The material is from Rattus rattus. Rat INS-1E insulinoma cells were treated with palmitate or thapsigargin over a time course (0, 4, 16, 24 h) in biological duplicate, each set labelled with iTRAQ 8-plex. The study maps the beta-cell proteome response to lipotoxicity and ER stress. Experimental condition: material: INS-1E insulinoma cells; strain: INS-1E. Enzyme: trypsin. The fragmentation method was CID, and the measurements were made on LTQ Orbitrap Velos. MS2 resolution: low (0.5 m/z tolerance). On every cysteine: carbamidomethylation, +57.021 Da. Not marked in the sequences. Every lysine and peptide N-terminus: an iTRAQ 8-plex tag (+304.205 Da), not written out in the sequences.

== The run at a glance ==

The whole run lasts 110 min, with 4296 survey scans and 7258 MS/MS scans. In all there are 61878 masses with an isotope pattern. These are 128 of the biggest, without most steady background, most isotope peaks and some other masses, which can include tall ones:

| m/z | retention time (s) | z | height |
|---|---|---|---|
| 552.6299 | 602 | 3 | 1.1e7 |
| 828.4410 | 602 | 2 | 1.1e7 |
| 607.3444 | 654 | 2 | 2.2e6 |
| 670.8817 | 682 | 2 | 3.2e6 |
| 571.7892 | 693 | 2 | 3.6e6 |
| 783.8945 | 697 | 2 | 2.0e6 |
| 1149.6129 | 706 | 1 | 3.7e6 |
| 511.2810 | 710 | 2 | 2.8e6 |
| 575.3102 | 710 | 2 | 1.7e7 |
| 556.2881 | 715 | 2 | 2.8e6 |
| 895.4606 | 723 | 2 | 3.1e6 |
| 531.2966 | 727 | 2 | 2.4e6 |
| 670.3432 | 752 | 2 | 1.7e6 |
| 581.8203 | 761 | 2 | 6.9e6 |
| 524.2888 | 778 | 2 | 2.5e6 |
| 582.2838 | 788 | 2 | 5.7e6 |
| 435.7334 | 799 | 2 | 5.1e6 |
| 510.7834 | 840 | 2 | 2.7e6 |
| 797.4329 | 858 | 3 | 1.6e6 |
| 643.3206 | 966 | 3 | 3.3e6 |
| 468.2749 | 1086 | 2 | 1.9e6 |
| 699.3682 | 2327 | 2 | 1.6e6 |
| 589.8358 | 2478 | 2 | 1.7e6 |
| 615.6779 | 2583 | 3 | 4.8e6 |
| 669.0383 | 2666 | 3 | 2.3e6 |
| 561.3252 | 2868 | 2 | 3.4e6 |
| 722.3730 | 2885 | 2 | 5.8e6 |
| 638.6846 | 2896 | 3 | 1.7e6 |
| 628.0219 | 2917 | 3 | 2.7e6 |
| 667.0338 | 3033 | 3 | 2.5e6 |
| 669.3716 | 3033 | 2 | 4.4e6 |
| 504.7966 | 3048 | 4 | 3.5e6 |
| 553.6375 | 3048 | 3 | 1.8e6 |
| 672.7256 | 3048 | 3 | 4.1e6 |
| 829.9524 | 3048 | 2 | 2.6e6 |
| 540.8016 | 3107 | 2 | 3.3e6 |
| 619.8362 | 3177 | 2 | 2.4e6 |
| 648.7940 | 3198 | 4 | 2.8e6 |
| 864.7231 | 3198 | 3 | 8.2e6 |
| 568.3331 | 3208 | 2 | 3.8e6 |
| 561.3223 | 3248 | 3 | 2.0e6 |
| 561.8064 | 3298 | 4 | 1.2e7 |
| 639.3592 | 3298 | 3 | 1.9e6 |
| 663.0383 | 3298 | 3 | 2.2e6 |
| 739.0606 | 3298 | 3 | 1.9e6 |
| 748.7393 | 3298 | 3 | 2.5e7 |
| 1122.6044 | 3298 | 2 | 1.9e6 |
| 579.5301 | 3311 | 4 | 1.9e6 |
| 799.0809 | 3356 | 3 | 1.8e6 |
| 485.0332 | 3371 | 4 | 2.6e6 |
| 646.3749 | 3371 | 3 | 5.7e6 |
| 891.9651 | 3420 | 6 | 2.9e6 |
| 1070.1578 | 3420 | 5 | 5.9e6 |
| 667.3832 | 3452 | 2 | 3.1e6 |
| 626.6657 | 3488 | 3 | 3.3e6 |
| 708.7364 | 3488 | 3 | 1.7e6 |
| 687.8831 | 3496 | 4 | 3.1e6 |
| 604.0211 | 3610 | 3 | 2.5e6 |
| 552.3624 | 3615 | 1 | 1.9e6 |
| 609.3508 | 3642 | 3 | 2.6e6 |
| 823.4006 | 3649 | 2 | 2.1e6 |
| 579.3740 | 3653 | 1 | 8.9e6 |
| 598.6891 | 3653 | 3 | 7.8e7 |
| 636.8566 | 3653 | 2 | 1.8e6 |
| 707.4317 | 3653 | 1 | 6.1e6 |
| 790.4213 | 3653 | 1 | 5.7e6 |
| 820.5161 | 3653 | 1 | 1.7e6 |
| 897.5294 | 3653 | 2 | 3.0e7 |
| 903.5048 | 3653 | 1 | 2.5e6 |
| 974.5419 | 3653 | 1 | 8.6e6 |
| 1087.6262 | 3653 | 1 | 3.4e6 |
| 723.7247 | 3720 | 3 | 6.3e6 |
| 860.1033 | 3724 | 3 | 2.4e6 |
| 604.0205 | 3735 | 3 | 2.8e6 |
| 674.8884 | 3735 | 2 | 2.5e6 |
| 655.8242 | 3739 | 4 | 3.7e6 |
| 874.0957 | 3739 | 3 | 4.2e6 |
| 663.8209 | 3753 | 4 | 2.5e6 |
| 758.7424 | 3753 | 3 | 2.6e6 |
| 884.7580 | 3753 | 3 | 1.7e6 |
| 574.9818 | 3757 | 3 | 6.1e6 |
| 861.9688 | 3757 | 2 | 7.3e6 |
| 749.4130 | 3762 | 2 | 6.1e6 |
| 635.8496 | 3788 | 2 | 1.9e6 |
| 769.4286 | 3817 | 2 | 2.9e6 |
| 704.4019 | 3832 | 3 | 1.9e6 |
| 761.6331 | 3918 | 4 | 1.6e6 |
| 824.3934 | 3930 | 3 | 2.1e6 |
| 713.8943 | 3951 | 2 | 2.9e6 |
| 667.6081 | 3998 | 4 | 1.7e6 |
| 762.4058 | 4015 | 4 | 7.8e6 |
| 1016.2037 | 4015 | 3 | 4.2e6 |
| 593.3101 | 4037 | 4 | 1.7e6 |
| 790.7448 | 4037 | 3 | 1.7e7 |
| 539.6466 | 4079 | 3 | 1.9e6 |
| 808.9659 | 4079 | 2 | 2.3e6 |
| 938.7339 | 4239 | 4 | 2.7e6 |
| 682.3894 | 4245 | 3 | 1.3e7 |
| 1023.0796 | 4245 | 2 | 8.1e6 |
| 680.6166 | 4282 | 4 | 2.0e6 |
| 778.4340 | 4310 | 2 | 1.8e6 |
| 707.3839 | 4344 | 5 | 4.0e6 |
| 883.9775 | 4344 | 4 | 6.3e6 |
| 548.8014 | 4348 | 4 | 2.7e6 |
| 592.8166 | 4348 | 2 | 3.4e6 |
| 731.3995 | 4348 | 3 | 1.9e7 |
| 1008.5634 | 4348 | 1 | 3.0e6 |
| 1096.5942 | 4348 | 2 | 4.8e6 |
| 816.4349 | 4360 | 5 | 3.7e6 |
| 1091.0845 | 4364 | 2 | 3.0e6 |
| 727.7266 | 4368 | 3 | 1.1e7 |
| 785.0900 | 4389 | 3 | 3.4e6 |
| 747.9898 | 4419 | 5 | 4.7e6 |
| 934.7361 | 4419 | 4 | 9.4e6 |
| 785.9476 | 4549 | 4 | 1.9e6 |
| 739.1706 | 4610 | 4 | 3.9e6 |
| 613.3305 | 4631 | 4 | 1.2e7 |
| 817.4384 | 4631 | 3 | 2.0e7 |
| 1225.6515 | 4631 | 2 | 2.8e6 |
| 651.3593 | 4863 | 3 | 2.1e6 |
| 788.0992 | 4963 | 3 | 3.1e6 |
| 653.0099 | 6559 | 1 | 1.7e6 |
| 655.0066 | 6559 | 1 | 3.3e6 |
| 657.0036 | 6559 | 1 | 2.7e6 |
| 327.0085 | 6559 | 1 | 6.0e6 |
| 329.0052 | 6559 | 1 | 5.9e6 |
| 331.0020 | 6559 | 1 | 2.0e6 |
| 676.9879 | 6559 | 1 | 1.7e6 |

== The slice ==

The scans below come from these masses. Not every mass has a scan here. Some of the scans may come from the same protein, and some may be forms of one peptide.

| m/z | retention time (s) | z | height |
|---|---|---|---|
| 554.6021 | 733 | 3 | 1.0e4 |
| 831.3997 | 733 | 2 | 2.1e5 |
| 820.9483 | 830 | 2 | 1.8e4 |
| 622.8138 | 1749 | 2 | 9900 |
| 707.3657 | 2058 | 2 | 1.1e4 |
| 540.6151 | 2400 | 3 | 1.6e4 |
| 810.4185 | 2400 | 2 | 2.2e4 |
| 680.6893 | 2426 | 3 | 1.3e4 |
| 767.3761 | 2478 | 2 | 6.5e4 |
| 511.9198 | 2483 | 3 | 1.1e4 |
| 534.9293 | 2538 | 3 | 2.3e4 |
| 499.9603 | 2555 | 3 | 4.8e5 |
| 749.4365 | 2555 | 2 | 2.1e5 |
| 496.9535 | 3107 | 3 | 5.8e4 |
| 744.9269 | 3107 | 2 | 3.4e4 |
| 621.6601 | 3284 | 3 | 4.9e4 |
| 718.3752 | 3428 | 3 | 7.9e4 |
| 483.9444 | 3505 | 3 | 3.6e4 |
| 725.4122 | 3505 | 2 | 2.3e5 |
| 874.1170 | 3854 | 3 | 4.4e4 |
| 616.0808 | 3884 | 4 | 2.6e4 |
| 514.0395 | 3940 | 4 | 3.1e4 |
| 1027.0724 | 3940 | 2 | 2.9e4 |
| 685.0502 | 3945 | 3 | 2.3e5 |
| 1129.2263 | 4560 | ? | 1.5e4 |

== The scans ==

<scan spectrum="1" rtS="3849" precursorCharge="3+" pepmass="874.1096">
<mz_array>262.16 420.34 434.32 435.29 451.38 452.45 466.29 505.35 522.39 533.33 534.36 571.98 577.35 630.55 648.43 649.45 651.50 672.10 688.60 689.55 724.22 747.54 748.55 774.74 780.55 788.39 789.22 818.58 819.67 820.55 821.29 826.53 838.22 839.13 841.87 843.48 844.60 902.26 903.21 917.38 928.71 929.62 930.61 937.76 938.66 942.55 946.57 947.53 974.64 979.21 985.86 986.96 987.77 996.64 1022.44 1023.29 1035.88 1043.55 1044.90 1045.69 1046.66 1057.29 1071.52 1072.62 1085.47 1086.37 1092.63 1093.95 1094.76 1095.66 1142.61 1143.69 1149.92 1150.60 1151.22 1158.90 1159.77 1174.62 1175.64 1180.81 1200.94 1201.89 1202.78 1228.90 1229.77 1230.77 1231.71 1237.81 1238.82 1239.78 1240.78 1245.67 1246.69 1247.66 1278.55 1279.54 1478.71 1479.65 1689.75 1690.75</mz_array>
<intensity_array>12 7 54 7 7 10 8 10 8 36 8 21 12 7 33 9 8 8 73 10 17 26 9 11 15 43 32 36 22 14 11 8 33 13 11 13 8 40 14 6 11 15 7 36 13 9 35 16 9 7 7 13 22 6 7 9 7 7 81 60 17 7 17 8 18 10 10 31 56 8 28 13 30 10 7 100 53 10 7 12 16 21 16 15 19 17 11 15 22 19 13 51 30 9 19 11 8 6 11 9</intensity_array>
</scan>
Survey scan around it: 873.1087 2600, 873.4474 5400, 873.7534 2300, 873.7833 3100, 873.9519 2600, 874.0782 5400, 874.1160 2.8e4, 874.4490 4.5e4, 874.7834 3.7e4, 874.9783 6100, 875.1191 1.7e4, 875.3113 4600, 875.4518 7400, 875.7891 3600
Peak identities:
1044.90: y19++
688.60: b9++
434.32: b1+
1245.67: y12+
788.39: b11++
902.26: b13++
533.33: b2+
937.76: b14++
818.58: y8+
946.57: y9+
838.22: b12++
648.43: y6+
1093.95: y20++
1246.69: y12+ M+1
747.54: y7+
819.67: y8+ M+1
724.22: b10++
947.53: y9+ M+1
843.48: b5+
986.96: b15++ or y18-H2O++
262.16: y2+
577.35: y5+
928.71: b14-H2O++ or y9-H2O+
505.35: a2+
1174.62: y11+
649.45: y6+ M+1
748.55: y7+ M+1
672.10: y13-H2O++
844.60: b5+ M+1
534.36: b2+ M+1
826.53: b5-NH3+
1057.29: b17-H2O++
1175.64: y11+ M+1
1022.44: b16++
630.55: b3+
435.29: b1+ M+1
Interpretation: EVPGRAW[Dioxidation]QDAEVQAVASVESR (probable)
Protein: GPRIN family member 3 (Gprin3, A0ABK0LZG4, Rattus norvegicus)

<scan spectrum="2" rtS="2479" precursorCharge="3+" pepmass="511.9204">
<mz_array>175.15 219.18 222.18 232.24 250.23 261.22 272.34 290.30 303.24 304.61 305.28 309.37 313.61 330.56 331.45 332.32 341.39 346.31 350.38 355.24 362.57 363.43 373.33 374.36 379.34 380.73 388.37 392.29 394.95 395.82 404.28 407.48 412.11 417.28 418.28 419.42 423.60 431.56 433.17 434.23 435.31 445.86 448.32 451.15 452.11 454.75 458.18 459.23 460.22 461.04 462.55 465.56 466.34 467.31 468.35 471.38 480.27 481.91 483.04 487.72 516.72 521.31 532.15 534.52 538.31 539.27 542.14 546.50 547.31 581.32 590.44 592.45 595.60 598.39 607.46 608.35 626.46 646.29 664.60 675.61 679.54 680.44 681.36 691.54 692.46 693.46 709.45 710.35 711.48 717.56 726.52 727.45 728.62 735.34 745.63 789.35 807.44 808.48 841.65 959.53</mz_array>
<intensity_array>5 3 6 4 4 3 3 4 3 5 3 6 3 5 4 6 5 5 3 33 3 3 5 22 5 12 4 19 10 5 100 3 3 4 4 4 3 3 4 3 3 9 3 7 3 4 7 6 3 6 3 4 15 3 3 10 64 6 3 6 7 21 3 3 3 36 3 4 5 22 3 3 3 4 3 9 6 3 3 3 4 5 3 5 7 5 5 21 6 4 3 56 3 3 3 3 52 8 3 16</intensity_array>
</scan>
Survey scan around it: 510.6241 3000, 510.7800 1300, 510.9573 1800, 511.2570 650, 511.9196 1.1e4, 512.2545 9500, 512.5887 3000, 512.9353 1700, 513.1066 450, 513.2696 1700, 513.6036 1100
Peak identities:
404.28: y6++
727.45: b4+
807.44: y6+
539.27: b2+
355.24: y5++ or b4-H2O++
581.32: y4+
521.31: b2-H2O+
710.35: y5+
392.29: b1+
466.34: y3+
445.86: y7-H2O++
608.35: b3-H2O+
808.48: y6+ M+1
626.46: b3+
711.48: y5+ M+1
709.45: b4-H2O+
175.15: y1+
598.39: a3+
303.24: y2+
467.31: y3+ M+1
728.62: b4+ M+1
Interpretation: SFSTPEDYQR (confident)
Protein: RNA binding motif protein 7 (Rbm7, A0A8I6ACC7, Rattus norvegicus)

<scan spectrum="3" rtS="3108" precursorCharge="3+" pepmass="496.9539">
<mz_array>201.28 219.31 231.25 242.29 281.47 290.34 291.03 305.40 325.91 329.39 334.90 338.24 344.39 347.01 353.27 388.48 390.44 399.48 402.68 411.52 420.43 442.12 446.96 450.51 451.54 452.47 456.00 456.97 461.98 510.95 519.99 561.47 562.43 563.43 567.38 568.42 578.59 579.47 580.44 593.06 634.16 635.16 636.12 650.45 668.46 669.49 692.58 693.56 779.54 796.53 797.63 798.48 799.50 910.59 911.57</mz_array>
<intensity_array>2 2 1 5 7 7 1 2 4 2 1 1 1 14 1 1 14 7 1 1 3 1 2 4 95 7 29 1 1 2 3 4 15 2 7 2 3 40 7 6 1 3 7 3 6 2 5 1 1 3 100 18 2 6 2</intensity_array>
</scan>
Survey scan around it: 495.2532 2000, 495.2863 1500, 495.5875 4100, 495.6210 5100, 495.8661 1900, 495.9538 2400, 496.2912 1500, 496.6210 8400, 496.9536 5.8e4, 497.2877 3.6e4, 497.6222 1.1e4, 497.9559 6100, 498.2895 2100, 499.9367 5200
Peak identities:
797.63: b4+
451.54: y1+
579.47: y2+
456.00: b5++
798.48: b4+ M+1
562.43: y2-NH3+
390.44: b4-H2O++
347.01: y3++
399.48: b4++
580.44: y2+ M+1
290.34: y2++
452.47: y1+ M+1
567.38: b2+
910.59: b5+
668.46: b3+
692.58: y3+
561.47: y2-H2O+
420.43: b1+
519.99: b6++
650.45: b3-H2O+
563.43: y2-NH3+ M+1
911.57: b5+ M+1
669.49: b3+ M+1
568.42: b2+ M+1
693.56: y3+ M+1
Interpretation: DFTELQK (confident)
Protein: Microtubule-actin cross-linking factor 1 (Macf1, D3ZHV2, Rattus norvegicus)

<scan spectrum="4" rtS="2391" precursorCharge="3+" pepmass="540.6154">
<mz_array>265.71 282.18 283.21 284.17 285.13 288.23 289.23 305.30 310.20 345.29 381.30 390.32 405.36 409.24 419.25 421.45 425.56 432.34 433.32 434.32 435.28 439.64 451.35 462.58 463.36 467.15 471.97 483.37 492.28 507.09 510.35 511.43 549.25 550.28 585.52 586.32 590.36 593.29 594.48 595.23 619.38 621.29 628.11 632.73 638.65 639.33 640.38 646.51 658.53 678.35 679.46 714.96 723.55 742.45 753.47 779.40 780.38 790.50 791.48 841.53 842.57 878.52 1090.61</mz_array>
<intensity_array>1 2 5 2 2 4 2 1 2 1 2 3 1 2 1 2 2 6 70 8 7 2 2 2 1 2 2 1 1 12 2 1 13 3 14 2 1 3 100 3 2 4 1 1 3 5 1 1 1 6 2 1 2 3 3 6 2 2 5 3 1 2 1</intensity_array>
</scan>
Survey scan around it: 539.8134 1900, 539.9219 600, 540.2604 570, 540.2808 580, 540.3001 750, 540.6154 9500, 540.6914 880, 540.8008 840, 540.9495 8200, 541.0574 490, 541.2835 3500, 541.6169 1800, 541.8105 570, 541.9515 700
Peak identities:
594.48: y10++
433.32: b1+
585.52: y10-H2O++
549.25: y4+
434.32: b1+ M+1
779.40: y6+
678.35: y5+
841.53: b5+
742.45: b4+
593.29: b8++
390.32: y6++
550.28: y4+ M+1
471.97: b6++
780.38: y6+ M+1
679.46: y5+ M+1
878.52: y7+
842.57: b5+ M+1
Interpretation: QPPDVTENPYR (confident)
Protein: CWF19-like protein 1 (Cwf19l1, A6JHE9, Rattus norvegicus)

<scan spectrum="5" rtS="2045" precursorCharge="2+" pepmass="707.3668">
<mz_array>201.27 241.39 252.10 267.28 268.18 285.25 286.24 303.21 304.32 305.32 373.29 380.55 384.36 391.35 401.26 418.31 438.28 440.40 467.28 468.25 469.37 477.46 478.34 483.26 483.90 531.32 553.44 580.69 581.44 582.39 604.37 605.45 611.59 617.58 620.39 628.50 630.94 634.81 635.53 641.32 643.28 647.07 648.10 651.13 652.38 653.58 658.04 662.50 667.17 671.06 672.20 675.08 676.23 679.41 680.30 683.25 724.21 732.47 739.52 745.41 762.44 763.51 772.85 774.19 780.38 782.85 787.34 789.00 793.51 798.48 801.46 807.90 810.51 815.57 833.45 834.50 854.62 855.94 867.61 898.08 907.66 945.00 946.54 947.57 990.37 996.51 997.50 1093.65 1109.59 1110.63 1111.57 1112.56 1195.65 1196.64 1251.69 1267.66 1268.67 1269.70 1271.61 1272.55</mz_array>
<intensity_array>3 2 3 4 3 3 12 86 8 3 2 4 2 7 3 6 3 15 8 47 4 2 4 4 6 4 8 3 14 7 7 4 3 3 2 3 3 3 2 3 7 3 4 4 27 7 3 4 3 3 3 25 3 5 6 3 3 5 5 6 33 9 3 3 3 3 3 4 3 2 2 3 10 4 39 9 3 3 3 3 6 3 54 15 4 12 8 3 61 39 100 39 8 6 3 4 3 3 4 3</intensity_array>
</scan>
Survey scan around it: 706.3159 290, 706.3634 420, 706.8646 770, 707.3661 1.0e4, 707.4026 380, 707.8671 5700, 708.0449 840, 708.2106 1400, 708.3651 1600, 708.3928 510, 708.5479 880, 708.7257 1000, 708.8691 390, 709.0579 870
Peak identities:
1111.57: b8+
303.21: y2+
946.54: y9+
468.25: b1+
1112.56: b8+ M+1
833.45: y8+
762.44: y7+
652.38: b3+
675.08: y6+
947.57: y9+ M+1
440.40: a1+
581.44: b2+
286.24: y2-NH3+
996.51: b7+
810.51: b5+
763.51: y7+ M+1
834.50: y8+ M+1
553.44: a2+
997.50: b7+ M+1
604.37: y5+
653.58: b3+ M+1
582.39: b2+ M+1
418.31: y3+
739.52: b4+
469.37: b1+ M+1
285.25: y2-H2O+
676.23: y6+ M+1
1093.65: b8-H2O+
867.61: b6+
401.26: y3-NH3+
Interpretation: YLASAGEDQR (confident)
Protein: TATA-box binding protein associated factor 5 like 1 (Taf5l1, A0ABK0M2M1, Rattus norvegicus)

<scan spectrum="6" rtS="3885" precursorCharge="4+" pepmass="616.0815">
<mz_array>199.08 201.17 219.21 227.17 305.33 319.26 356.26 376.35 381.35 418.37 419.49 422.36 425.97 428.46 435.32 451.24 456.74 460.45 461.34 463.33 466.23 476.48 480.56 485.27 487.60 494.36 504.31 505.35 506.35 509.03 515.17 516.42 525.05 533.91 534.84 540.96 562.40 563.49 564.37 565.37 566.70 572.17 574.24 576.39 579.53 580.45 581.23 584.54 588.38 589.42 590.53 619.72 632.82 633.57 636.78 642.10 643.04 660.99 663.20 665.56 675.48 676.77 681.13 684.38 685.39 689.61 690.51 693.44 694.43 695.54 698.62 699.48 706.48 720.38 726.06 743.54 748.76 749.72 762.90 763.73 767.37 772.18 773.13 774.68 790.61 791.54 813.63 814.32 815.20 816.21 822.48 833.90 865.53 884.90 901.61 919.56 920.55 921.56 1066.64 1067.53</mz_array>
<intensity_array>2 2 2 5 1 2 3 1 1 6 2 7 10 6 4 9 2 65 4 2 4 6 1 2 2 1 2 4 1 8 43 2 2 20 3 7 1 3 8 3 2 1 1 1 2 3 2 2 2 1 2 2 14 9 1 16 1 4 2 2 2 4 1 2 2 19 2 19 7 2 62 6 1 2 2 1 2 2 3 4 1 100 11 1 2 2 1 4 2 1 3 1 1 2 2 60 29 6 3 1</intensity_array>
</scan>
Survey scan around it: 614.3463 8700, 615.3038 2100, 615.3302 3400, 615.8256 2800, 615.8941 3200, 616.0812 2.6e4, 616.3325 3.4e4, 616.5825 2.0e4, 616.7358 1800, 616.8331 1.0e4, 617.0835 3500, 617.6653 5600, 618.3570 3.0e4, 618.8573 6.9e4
Peak identities:
772.18: b8++
460.45: y7++
698.62: b7++
919.56: y7+
920.55: y7+ M+1
533.91: y8++
693.44: y5+
689.61: b7-H2O++
642.10: b6++
425.97: b2++
451.24: y7-H2O++
564.37: y4+
694.43: y5+ M+1
418.37: b1+
435.32: y3+
1066.64: y8+
822.48: y6+
565.37: y4+ M+1
675.48: y5-H2O+
419.49: b1+ M+1
1067.53: y8+ M+1
Interpretation: LKTEDSLM[Oxidation]PEEEFLR (confident)
Protein: Splicing factor 3A subunit 1 (Sf3a1, D3ZQM0, Rattus norvegicus)

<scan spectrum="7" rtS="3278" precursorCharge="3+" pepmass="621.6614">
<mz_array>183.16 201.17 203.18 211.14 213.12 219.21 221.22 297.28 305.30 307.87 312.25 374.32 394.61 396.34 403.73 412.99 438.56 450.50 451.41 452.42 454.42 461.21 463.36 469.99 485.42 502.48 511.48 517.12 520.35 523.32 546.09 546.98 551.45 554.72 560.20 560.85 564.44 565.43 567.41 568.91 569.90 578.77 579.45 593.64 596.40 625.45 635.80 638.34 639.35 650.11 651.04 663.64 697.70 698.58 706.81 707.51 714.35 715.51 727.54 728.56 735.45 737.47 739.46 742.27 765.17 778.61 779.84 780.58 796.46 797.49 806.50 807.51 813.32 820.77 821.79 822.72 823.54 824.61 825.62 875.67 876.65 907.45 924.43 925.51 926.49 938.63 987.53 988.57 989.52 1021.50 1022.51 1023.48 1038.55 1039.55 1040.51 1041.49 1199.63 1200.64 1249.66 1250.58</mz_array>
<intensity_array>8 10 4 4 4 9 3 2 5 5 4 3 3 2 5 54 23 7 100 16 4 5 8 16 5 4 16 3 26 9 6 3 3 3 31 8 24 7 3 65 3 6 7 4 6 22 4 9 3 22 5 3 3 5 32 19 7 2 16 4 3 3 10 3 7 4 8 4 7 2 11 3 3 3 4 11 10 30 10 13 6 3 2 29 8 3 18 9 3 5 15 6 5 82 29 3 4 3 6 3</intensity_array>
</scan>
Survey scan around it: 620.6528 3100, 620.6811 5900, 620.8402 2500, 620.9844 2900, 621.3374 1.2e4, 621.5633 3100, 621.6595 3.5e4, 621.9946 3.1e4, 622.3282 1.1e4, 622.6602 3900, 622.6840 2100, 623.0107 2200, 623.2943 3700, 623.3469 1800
Peak identities:
451.41: y1+
1039.55: b6+
568.91: b7++
412.99: y4++
706.81: b9++
560.20: b7-H2O++
824.61: y4+
925.51: b5+
1040.51: b6+ M+1
520.35: b6++
625.45: b8++
511.48: b6-H2O++
452.42: y1+ M+1
727.54: y3+
469.99: y5++
1022.51: b6-NH3+
806.50: y4-H2O+
825.62: y4+ M+1
739.46: b3+
638.34: b2+
523.32: b1+
463.36: b5++
926.49: b5+ M+1
796.46: b4+
596.40: y2-H2O+
1023.48: b6-NH3+ M+1
1249.66: b8+
1021.50: b6-H2O+
728.56: y3+ M+1
807.51: y4-H2O+ M+1
1250.58: b8+ M+1
639.35: b2+ M+1
907.45: b5-H2O+
938.63: y5+
797.49: b4+ M+1
Interpretation: W[Dioxidation]DTGENPIYK (probable)
Protein: Integrin beta-1 (Itgb1, P49134, Rattus norvegicus)

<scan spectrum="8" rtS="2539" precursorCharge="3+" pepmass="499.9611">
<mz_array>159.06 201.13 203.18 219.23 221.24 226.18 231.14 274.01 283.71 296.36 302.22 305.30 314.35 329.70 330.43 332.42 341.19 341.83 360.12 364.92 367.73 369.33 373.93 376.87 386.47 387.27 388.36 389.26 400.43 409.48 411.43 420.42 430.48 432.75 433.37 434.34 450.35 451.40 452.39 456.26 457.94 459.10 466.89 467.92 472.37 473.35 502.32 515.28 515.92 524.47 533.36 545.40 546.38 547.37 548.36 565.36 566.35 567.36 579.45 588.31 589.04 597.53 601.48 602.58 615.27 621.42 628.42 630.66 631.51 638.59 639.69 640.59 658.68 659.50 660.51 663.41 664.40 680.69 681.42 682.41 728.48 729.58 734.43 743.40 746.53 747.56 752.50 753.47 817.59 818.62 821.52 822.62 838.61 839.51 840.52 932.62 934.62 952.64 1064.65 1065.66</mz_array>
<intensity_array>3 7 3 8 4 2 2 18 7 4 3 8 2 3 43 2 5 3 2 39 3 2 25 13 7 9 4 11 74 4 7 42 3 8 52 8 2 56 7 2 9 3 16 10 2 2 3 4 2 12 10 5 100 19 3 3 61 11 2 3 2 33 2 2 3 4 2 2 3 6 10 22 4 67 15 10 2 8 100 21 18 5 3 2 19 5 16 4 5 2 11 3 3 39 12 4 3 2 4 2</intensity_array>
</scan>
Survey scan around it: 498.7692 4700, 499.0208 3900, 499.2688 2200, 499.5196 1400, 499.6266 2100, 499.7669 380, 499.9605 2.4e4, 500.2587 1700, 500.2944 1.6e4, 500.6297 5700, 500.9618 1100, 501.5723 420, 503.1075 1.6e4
Peak identities:
546.38: b2+
681.42: y3+
400.43: b5-H2O++
659.50: b3+
566.35: y2+
451.40: y1+
433.37: b1+
330.43: b3++
420.42: y5++
364.92: b4-H2O++
839.51: y5+
373.93: b4++
682.41: y3+ M+1
746.53: b4+
547.37: b2+ M+1
728.48: b4-H2O+
466.89: b6++
752.50: y4+
660.51: b3+ M+1
376.87: y4++
524.47: b7++ or y7-H2O++
840.52: y5+ M+1
567.36: y2+ M+1
821.52: y5-H2O+
533.36: y7++
663.41: y3-H2O+
457.94: b6-H2O++
452.39: y1+ M+1
729.58: b4-H2O+ M+1
747.56: b4+ M+1
817.59: b5+
753.47: y4+ M+1
932.62: b6+
631.51: a3+
822.62: y5-H2O+ M+1
952.64: y6+
664.40: y3-H2O+ M+1
818.62: b5+ M+1
Interpretation: QILSADDK (confident)
Protein: Serine-threonine kinase receptor-associated protein (Strap, Q5XIG8, Rattus norvegicus)

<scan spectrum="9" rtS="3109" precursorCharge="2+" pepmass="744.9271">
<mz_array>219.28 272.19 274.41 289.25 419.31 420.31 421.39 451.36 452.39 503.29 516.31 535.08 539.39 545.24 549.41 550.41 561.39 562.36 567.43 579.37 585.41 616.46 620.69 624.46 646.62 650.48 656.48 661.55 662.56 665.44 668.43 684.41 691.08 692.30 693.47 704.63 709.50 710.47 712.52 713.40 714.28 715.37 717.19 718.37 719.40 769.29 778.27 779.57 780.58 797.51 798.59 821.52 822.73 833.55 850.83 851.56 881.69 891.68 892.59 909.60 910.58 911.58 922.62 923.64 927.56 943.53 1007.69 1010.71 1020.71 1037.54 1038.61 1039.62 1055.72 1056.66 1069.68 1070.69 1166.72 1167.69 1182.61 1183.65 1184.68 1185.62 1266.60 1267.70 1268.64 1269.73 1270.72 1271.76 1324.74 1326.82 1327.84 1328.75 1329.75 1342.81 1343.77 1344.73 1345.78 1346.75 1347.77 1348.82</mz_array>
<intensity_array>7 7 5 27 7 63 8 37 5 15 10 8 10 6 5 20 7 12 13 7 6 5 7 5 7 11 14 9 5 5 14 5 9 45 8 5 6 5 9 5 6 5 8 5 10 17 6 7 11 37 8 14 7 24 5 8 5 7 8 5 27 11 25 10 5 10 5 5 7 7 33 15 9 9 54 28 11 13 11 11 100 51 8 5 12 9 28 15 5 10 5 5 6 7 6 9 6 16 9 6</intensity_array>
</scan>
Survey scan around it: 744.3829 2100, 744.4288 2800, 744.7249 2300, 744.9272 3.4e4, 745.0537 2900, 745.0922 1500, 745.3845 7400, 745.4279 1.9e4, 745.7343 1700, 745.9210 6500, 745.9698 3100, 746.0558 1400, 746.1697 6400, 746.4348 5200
The same neutral mass as scan 3, in a different charge state and at about the same time. Shared peaks include scan 3's b1+, b2+, b3+, b4+, b5+, y1+ and y2+.
Peak identities:
420.31: b1+
1069.68: y6+
451.36: y1+
797.51: b4+
1038.61: b6+
1070.69: y6+ M+1
910.58: b5+
922.62: y5+
1039.62: b6+ M+1
668.43: b3+
821.52: y4+
567.43: b2+
562.36: y2-NH3+
650.48: b3-H2O+
911.58: b5+ M+1
923.64: y5+ M+1
539.39: a2+
798.59: b4+ M+1
892.59: b5-H2O+
421.39: b1+ M+1
779.57: b4-H2O+
561.39: y2-H2O+
1020.71: b6-H2O+
579.37: y2+
452.39: y1+ M+1
549.41: b2-H2O+
Interpretation: DFTELQK (confident)
Protein: Microtubule-actin cross-linking factor 1 (Macf1, D3ZHV2, Rattus norvegicus)

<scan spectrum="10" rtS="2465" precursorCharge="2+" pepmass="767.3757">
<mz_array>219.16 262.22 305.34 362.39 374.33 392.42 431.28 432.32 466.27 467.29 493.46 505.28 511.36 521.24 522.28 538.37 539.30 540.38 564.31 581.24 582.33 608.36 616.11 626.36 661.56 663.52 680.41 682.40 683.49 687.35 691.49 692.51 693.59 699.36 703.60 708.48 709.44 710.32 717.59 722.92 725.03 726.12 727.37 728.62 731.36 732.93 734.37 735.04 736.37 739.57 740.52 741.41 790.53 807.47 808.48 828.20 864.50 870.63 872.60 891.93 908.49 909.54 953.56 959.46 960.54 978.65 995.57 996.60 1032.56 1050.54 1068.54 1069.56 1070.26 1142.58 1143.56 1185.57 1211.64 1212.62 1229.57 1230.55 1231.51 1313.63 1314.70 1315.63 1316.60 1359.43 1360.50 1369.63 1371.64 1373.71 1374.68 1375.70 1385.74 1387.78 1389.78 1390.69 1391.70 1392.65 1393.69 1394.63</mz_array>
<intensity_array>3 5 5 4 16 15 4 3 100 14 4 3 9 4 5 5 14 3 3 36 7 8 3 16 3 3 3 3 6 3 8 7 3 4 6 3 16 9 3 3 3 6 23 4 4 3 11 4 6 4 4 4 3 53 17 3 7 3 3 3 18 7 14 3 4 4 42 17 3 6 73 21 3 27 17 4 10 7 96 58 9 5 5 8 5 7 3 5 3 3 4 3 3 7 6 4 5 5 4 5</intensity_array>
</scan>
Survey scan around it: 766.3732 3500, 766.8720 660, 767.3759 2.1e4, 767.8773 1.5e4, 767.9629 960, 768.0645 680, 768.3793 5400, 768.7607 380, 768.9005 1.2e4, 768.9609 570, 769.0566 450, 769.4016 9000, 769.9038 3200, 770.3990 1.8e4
The same neutral mass as scan 2, in a different charge state and at about the same time. The peaks in common include that scan's b1+, b2+, b3+, b4+, y3+, y4+, y5+ and y6+.
Peak identities:
466.27: y3+
1068.54: b7+
807.47: y6+
995.57: y8+
581.24: y4+
1142.58: y9+
727.37: b4+
1069.56: b7+ M+1
908.49: y7+
808.48: y6+ M+1
1143.56: y9+ M+1
996.60: y8+ M+1
709.44: b4-H2O+
626.36: b3+
392.42: b1+
467.29: y3+ M+1
539.30: b2+
953.56: b6+
710.32: y5+
511.36: a2+
608.36: b3-H2O+
909.54: y7+ M+1
582.33: y4+ M+1
1050.54: b7-H2O+
699.36: a4+
521.24: b2-H2O+
540.38: b2+ M+1
564.31: y4-NH3+
Interpretation: SFSTPEDYQR (confident)
Protein: RNA binding motif protein 7 (Rbm7, A0A8I6ACC7, Rattus norvegicus)

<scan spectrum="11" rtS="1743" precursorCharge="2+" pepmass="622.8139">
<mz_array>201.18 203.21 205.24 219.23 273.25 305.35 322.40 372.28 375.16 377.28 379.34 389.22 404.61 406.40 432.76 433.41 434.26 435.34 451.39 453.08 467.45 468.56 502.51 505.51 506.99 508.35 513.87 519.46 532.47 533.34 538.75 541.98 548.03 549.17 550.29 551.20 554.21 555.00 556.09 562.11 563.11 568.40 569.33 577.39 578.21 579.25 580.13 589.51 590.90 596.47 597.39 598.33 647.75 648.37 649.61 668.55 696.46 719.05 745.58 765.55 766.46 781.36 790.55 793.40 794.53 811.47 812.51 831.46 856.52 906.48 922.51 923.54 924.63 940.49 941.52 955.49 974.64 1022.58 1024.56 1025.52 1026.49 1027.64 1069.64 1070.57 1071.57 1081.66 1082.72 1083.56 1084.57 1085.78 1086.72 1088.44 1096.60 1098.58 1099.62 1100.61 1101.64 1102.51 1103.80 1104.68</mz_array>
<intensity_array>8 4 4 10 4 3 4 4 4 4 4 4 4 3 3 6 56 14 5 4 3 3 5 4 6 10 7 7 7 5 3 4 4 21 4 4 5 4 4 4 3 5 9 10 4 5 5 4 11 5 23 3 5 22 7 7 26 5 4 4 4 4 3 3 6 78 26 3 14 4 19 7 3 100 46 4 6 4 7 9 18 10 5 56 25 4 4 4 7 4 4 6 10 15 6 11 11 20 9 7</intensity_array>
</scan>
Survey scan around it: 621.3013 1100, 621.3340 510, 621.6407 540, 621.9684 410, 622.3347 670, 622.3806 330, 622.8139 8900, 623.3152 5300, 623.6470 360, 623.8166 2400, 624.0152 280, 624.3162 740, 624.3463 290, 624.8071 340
Peak identities:
811.47: y6+
434.26: b1+
1070.57: b6+
812.51: y6+ M+1
696.46: b3+
1071.57: b6+ M+1
597.39: b2+
648.37: y5+
549.17: y4+
856.52: b4+
435.34: b1+ M+1
569.33: a2+
389.22: y3+
955.49: b5+
550.29: y4+ M+1
372.28: y3-NH3+
598.33: b2+ M+1
793.40: y6-H2O+
Interpretation: EYVCVDR (probable)
Protein: Ribosome assembly protein METTL17, mitochondrial (Mettl17, D3Z930, Rattus norvegicus)

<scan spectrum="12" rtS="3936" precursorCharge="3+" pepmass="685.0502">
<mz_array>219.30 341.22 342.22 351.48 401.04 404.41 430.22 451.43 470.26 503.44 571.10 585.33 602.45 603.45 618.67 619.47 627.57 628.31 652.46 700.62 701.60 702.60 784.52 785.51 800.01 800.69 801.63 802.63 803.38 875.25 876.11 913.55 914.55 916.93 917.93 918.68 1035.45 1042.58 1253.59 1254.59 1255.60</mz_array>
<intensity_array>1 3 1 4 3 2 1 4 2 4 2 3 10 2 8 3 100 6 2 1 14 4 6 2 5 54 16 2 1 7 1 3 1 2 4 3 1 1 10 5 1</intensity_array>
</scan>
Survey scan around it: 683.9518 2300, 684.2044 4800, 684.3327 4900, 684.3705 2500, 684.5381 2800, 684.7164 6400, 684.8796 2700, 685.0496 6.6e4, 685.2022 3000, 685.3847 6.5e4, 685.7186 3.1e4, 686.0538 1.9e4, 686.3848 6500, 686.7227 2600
Peak identities:
627.57: y7++
800.69: b5+
801.63: b5+ M+1
701.60: b4+
602.45: b3+
1253.59: y7+
618.67: y7-H2O++
784.52: y3+
1254.59: y7+ M+1
351.48: b4++
451.43: y1+
702.60: b4+ M+1
503.44: b2+
913.55: y4+
603.45: b3+ M+1
785.51: y3+ M+1
404.41: b1+
914.55: y4+ M+1
1042.58: y5+
Interpretation: VVVVVPNEEDW[Dioxidation]K (probable)
Protein: Heterogeneous nuclear ribonucleoprotein U-like protein 2 (Hnrnpul2, A6HZV0, Rattus norvegicus)

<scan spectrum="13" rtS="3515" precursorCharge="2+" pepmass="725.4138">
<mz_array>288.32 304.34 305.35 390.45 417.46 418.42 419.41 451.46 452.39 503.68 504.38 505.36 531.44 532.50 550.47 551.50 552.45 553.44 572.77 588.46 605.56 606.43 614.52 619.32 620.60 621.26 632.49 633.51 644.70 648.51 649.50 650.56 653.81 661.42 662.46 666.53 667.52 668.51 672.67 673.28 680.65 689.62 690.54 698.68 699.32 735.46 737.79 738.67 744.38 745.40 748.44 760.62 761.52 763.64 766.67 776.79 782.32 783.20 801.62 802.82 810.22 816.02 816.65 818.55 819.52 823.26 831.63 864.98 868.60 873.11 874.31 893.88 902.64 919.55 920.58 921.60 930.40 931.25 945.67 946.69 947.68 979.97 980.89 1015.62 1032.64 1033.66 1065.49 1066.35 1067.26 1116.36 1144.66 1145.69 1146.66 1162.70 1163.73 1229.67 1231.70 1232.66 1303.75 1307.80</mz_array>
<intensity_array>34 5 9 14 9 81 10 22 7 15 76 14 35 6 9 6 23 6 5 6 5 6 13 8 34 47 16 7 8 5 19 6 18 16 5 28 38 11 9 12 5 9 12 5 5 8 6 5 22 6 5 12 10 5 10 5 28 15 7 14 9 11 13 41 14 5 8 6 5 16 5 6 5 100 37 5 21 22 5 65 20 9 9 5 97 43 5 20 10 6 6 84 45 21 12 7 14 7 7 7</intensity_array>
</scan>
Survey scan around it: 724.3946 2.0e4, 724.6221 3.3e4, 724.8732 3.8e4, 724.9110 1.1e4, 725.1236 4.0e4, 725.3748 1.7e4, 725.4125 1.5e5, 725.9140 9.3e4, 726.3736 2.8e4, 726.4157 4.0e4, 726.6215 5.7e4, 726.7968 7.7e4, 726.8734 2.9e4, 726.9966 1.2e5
Peak identities:
919.55: y9+
1032.64: y10+
418.42: b1+
504.38: y4+
946.69: b7+
818.55: y8+
920.58: y9+ M+1
531.44: b2+
288.32: y2+
1162.70: b9+
947.68: b7+ M+1
632.49: b3+
505.36: y4+ M+1
390.45: a1+
819.52: y8+ M+1
614.52: b3-H2O+
690.54: y6+
760.62: b5+
1163.73: b9+ M+1
761.52: y7+
419.41: b1+ M+1
689.62: b4+
417.46: y3+
831.63: b6+
619.32: y5+
633.51: b3+ M+1
532.50: b2+ M+1
1144.66: b9-H2O+
Interpretation: LITGAADSELR (confident)
Protein: WD repeat-containing protein 3 (Wdr3, A6K3F8, Rattus norvegicus)

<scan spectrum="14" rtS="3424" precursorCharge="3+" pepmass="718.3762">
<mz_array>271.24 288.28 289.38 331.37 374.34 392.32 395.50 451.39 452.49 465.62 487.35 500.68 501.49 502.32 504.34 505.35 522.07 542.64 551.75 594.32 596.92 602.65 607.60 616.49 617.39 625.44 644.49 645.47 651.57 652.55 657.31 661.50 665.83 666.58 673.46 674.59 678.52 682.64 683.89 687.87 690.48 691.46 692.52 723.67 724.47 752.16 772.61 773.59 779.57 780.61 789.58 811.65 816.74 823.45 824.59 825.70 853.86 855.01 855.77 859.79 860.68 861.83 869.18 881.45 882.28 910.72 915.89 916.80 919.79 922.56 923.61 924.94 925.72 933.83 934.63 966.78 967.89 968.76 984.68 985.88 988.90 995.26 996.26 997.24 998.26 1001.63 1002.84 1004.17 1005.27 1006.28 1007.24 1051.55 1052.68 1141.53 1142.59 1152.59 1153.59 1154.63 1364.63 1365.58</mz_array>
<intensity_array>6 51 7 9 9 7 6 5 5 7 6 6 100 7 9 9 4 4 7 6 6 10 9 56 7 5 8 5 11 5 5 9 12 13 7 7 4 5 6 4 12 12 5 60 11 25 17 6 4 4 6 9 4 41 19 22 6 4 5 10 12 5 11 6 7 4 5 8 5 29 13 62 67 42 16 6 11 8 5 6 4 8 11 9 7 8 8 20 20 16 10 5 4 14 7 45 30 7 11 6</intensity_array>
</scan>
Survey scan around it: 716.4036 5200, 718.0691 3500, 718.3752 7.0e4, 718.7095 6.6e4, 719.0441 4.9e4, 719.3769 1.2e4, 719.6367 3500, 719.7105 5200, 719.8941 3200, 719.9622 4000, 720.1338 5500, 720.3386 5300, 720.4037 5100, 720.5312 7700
Peak identities:
501.49: b6++
924.94: b14-H2O++ or b14-NH3++
723.67: b10++
616.49: b8++
288.28: y2+
1152.59: y10+
933.83: b14++
823.45: y7+
1153.59: y10+ M+1
922.56: y8+
752.16: b11++
825.70: b12++
824.59: y7+ M+1
772.61: b4-NH3+
923.61: y8+ M+1
665.83: b9++
690.48: y6-H2O+
651.57: y5+
869.18: b13++
1364.63: y12+
661.50: b3+
607.60: b8-H2O++
504.34: y4+
331.37: b3++
644.49: b3-NH3+
1001.63: b6+
392.32: b1+
789.58: b4+
271.24: y2-NH3+
773.59: b4-NH3+ M+1
1365.58: y12+ M+1
881.45: y15++
652.55: y5+ M+1
984.68: b6-NH3+
1051.55: y9+
Interpretation: SIRQPDTEVDGFSELR (confident)
Protein: Poly [ADP-ribose] polymerase 1 (Parp1, P27008, Rattus norvegicus)

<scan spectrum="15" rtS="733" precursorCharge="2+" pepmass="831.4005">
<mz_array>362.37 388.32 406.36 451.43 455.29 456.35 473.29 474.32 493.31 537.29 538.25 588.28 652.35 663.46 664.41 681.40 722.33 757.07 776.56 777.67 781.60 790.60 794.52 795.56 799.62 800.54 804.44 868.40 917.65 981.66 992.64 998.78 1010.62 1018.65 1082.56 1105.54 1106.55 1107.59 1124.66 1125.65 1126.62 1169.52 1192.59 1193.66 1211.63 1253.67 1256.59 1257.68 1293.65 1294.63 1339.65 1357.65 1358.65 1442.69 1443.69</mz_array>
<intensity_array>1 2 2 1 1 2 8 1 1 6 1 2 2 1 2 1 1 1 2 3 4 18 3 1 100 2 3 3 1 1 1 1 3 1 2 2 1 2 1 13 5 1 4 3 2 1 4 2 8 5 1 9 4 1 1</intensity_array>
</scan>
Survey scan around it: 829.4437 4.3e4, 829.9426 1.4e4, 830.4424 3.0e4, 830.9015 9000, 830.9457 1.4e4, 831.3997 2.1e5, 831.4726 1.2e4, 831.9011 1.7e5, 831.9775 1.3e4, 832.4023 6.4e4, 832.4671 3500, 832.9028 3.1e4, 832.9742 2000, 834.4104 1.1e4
Peak identities:
1125.65: b8+
537.29: y4+
1126.62: b8+ M+1
1256.59: y11+
794.52: b5+
1010.62: b7+
868.40: y7+
652.35: y5+
1107.59: b8-H2O+
1257.68: y11+ M+1
795.56: b5+ M+1
1253.67: b9+
538.25: y4+ M+1
Interpretation: TSSTLSEDQM[Oxidation]SR (confident)
Protein: Phosphatidylinositol 3-kinase catalytic subunit type 3 (Pik3c3, O88763, Rattus norvegicus)

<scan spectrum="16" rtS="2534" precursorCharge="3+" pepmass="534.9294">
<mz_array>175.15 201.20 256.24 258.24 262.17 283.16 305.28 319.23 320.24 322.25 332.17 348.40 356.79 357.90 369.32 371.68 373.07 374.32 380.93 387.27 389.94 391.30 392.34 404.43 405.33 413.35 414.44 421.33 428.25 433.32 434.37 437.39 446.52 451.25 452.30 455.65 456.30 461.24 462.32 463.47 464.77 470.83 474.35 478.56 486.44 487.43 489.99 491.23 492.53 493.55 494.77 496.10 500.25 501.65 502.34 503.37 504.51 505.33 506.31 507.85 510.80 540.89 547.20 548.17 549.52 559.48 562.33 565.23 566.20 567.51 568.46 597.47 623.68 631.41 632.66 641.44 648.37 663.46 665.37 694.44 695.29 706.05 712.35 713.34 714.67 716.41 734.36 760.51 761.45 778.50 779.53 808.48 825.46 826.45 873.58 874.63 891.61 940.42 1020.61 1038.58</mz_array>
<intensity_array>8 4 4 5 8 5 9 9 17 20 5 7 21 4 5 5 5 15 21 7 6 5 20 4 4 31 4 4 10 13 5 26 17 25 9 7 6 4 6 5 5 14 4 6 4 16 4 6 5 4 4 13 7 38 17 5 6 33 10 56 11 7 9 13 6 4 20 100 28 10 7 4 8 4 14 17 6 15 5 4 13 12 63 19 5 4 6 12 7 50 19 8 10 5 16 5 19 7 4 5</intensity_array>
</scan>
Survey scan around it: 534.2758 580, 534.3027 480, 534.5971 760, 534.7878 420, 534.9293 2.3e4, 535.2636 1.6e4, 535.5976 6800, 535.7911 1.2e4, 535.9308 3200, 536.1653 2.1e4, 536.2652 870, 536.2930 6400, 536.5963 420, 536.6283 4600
Peak identities:
565.23: y4+
712.35: y5+
778.50: b5+
505.33: b2+
413.35: y6++
566.20: y4+ M+1
437.39: b6-H2O++
451.25: y3+
356.79: y5++
380.93: b5-H2O++
392.34: b1+
322.25: y2+
562.33: b3+
713.34: y5+ M+1
779.53: b5+ M+1
891.61: b6+
446.52: b6++
641.44: b9++
487.43: b2-H2O+
873.58: b6-H2O+
663.46: b4+
470.83: y7++
695.29: y5-NH3+
760.51: b5-H2O+
706.05: b10-H2O++
510.80: b7-H2O++
825.46: y6+
506.31: b2+ M+1
452.30: y3+ M+1
175.15: y1+
761.45: b5-H2O+ M+1
940.42: y7+
826.45: y6+ M+1
1038.58: b7+
874.63: b6-H2O+ M+1
1020.61: b7-H2O+
Interpretation: SLGTDLM[Oxidation]NEM[Oxidation]R (confident)
Protein: Integrin beta-1 (Itgb1, P49134, Rattus norvegicus)

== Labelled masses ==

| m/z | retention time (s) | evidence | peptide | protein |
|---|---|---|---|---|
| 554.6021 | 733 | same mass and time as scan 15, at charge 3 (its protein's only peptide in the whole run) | TSSTLSEDQM[Oxidation]SR | Pik3c3 (rests on one peptide) |
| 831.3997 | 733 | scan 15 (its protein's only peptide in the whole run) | TSSTLSEDQM[Oxidation]SR | Pik3c3 (rests on one peptide) |
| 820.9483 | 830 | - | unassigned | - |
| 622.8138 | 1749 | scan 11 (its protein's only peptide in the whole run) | EYVCVDR | Mettl17 (rests on one peptide) |
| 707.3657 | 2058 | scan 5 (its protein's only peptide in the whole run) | YLASAGEDQR | Taf5l1 (rests on one peptide) |
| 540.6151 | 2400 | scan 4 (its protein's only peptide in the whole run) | QPPDVTENPYR | Cwf19l1 (rests on one peptide) |
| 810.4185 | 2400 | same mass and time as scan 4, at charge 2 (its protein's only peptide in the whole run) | QPPDVTENPYR | Cwf19l1 (rests on one peptide) |
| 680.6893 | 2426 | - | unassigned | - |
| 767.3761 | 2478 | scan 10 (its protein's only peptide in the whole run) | SFSTPEDYQR | Rbm7 (rests on one peptide) |
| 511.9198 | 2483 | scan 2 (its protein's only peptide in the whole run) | SFSTPEDYQR | Rbm7 (rests on one peptide) |
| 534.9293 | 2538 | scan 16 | SLGTDLM[Oxidation]NEM[Oxidation]R | Itgb1 |
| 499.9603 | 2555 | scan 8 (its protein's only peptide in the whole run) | QILSADDK | Strap (rests on one peptide) |
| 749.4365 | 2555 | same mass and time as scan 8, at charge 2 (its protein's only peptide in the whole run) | QILSADDK | Strap (rests on one peptide) |
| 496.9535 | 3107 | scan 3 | DFTELQK | Macf1 |
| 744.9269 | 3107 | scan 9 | DFTELQK | Macf1 |
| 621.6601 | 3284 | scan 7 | W[Dioxidation]DTGENPIYK | Itgb1 |
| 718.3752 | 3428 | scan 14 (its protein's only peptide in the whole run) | SIRQPDTEVDGFSELR | Parp1 (rests on one peptide) |
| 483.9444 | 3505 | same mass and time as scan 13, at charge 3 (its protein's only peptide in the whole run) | LITGAADSELR | Wdr3 (rests on one peptide) |
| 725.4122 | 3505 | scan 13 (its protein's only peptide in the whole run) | LITGAADSELR | Wdr3 (rests on one peptide) |
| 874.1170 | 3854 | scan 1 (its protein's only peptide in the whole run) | EVPGRAW[Dioxidation]QDAEVQAVASVESR | Gprin3 (rests on one peptide) |
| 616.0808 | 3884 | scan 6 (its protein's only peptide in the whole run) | LKTEDSLM[Oxidation]PEEEFLR | Sf3a1 (rests on one peptide) |
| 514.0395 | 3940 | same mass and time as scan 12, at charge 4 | VVVVVPNEEDW[Dioxidation]K | Hnrnpul2 |
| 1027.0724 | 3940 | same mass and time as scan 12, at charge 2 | VVVVVPNEEDW[Dioxidation]K | Hnrnpul2 |
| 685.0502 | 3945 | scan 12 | VVVVVPNEEDW[Dioxidation]K | Hnrnpul2 |
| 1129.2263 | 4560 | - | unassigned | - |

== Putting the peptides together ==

- Scans 7 and 16: 2 peptides of Integrin beta-1 (Itgb1, P49134, Rattus norvegicus). These scans cover residues 164-174 and 776-785 of its 799 residues.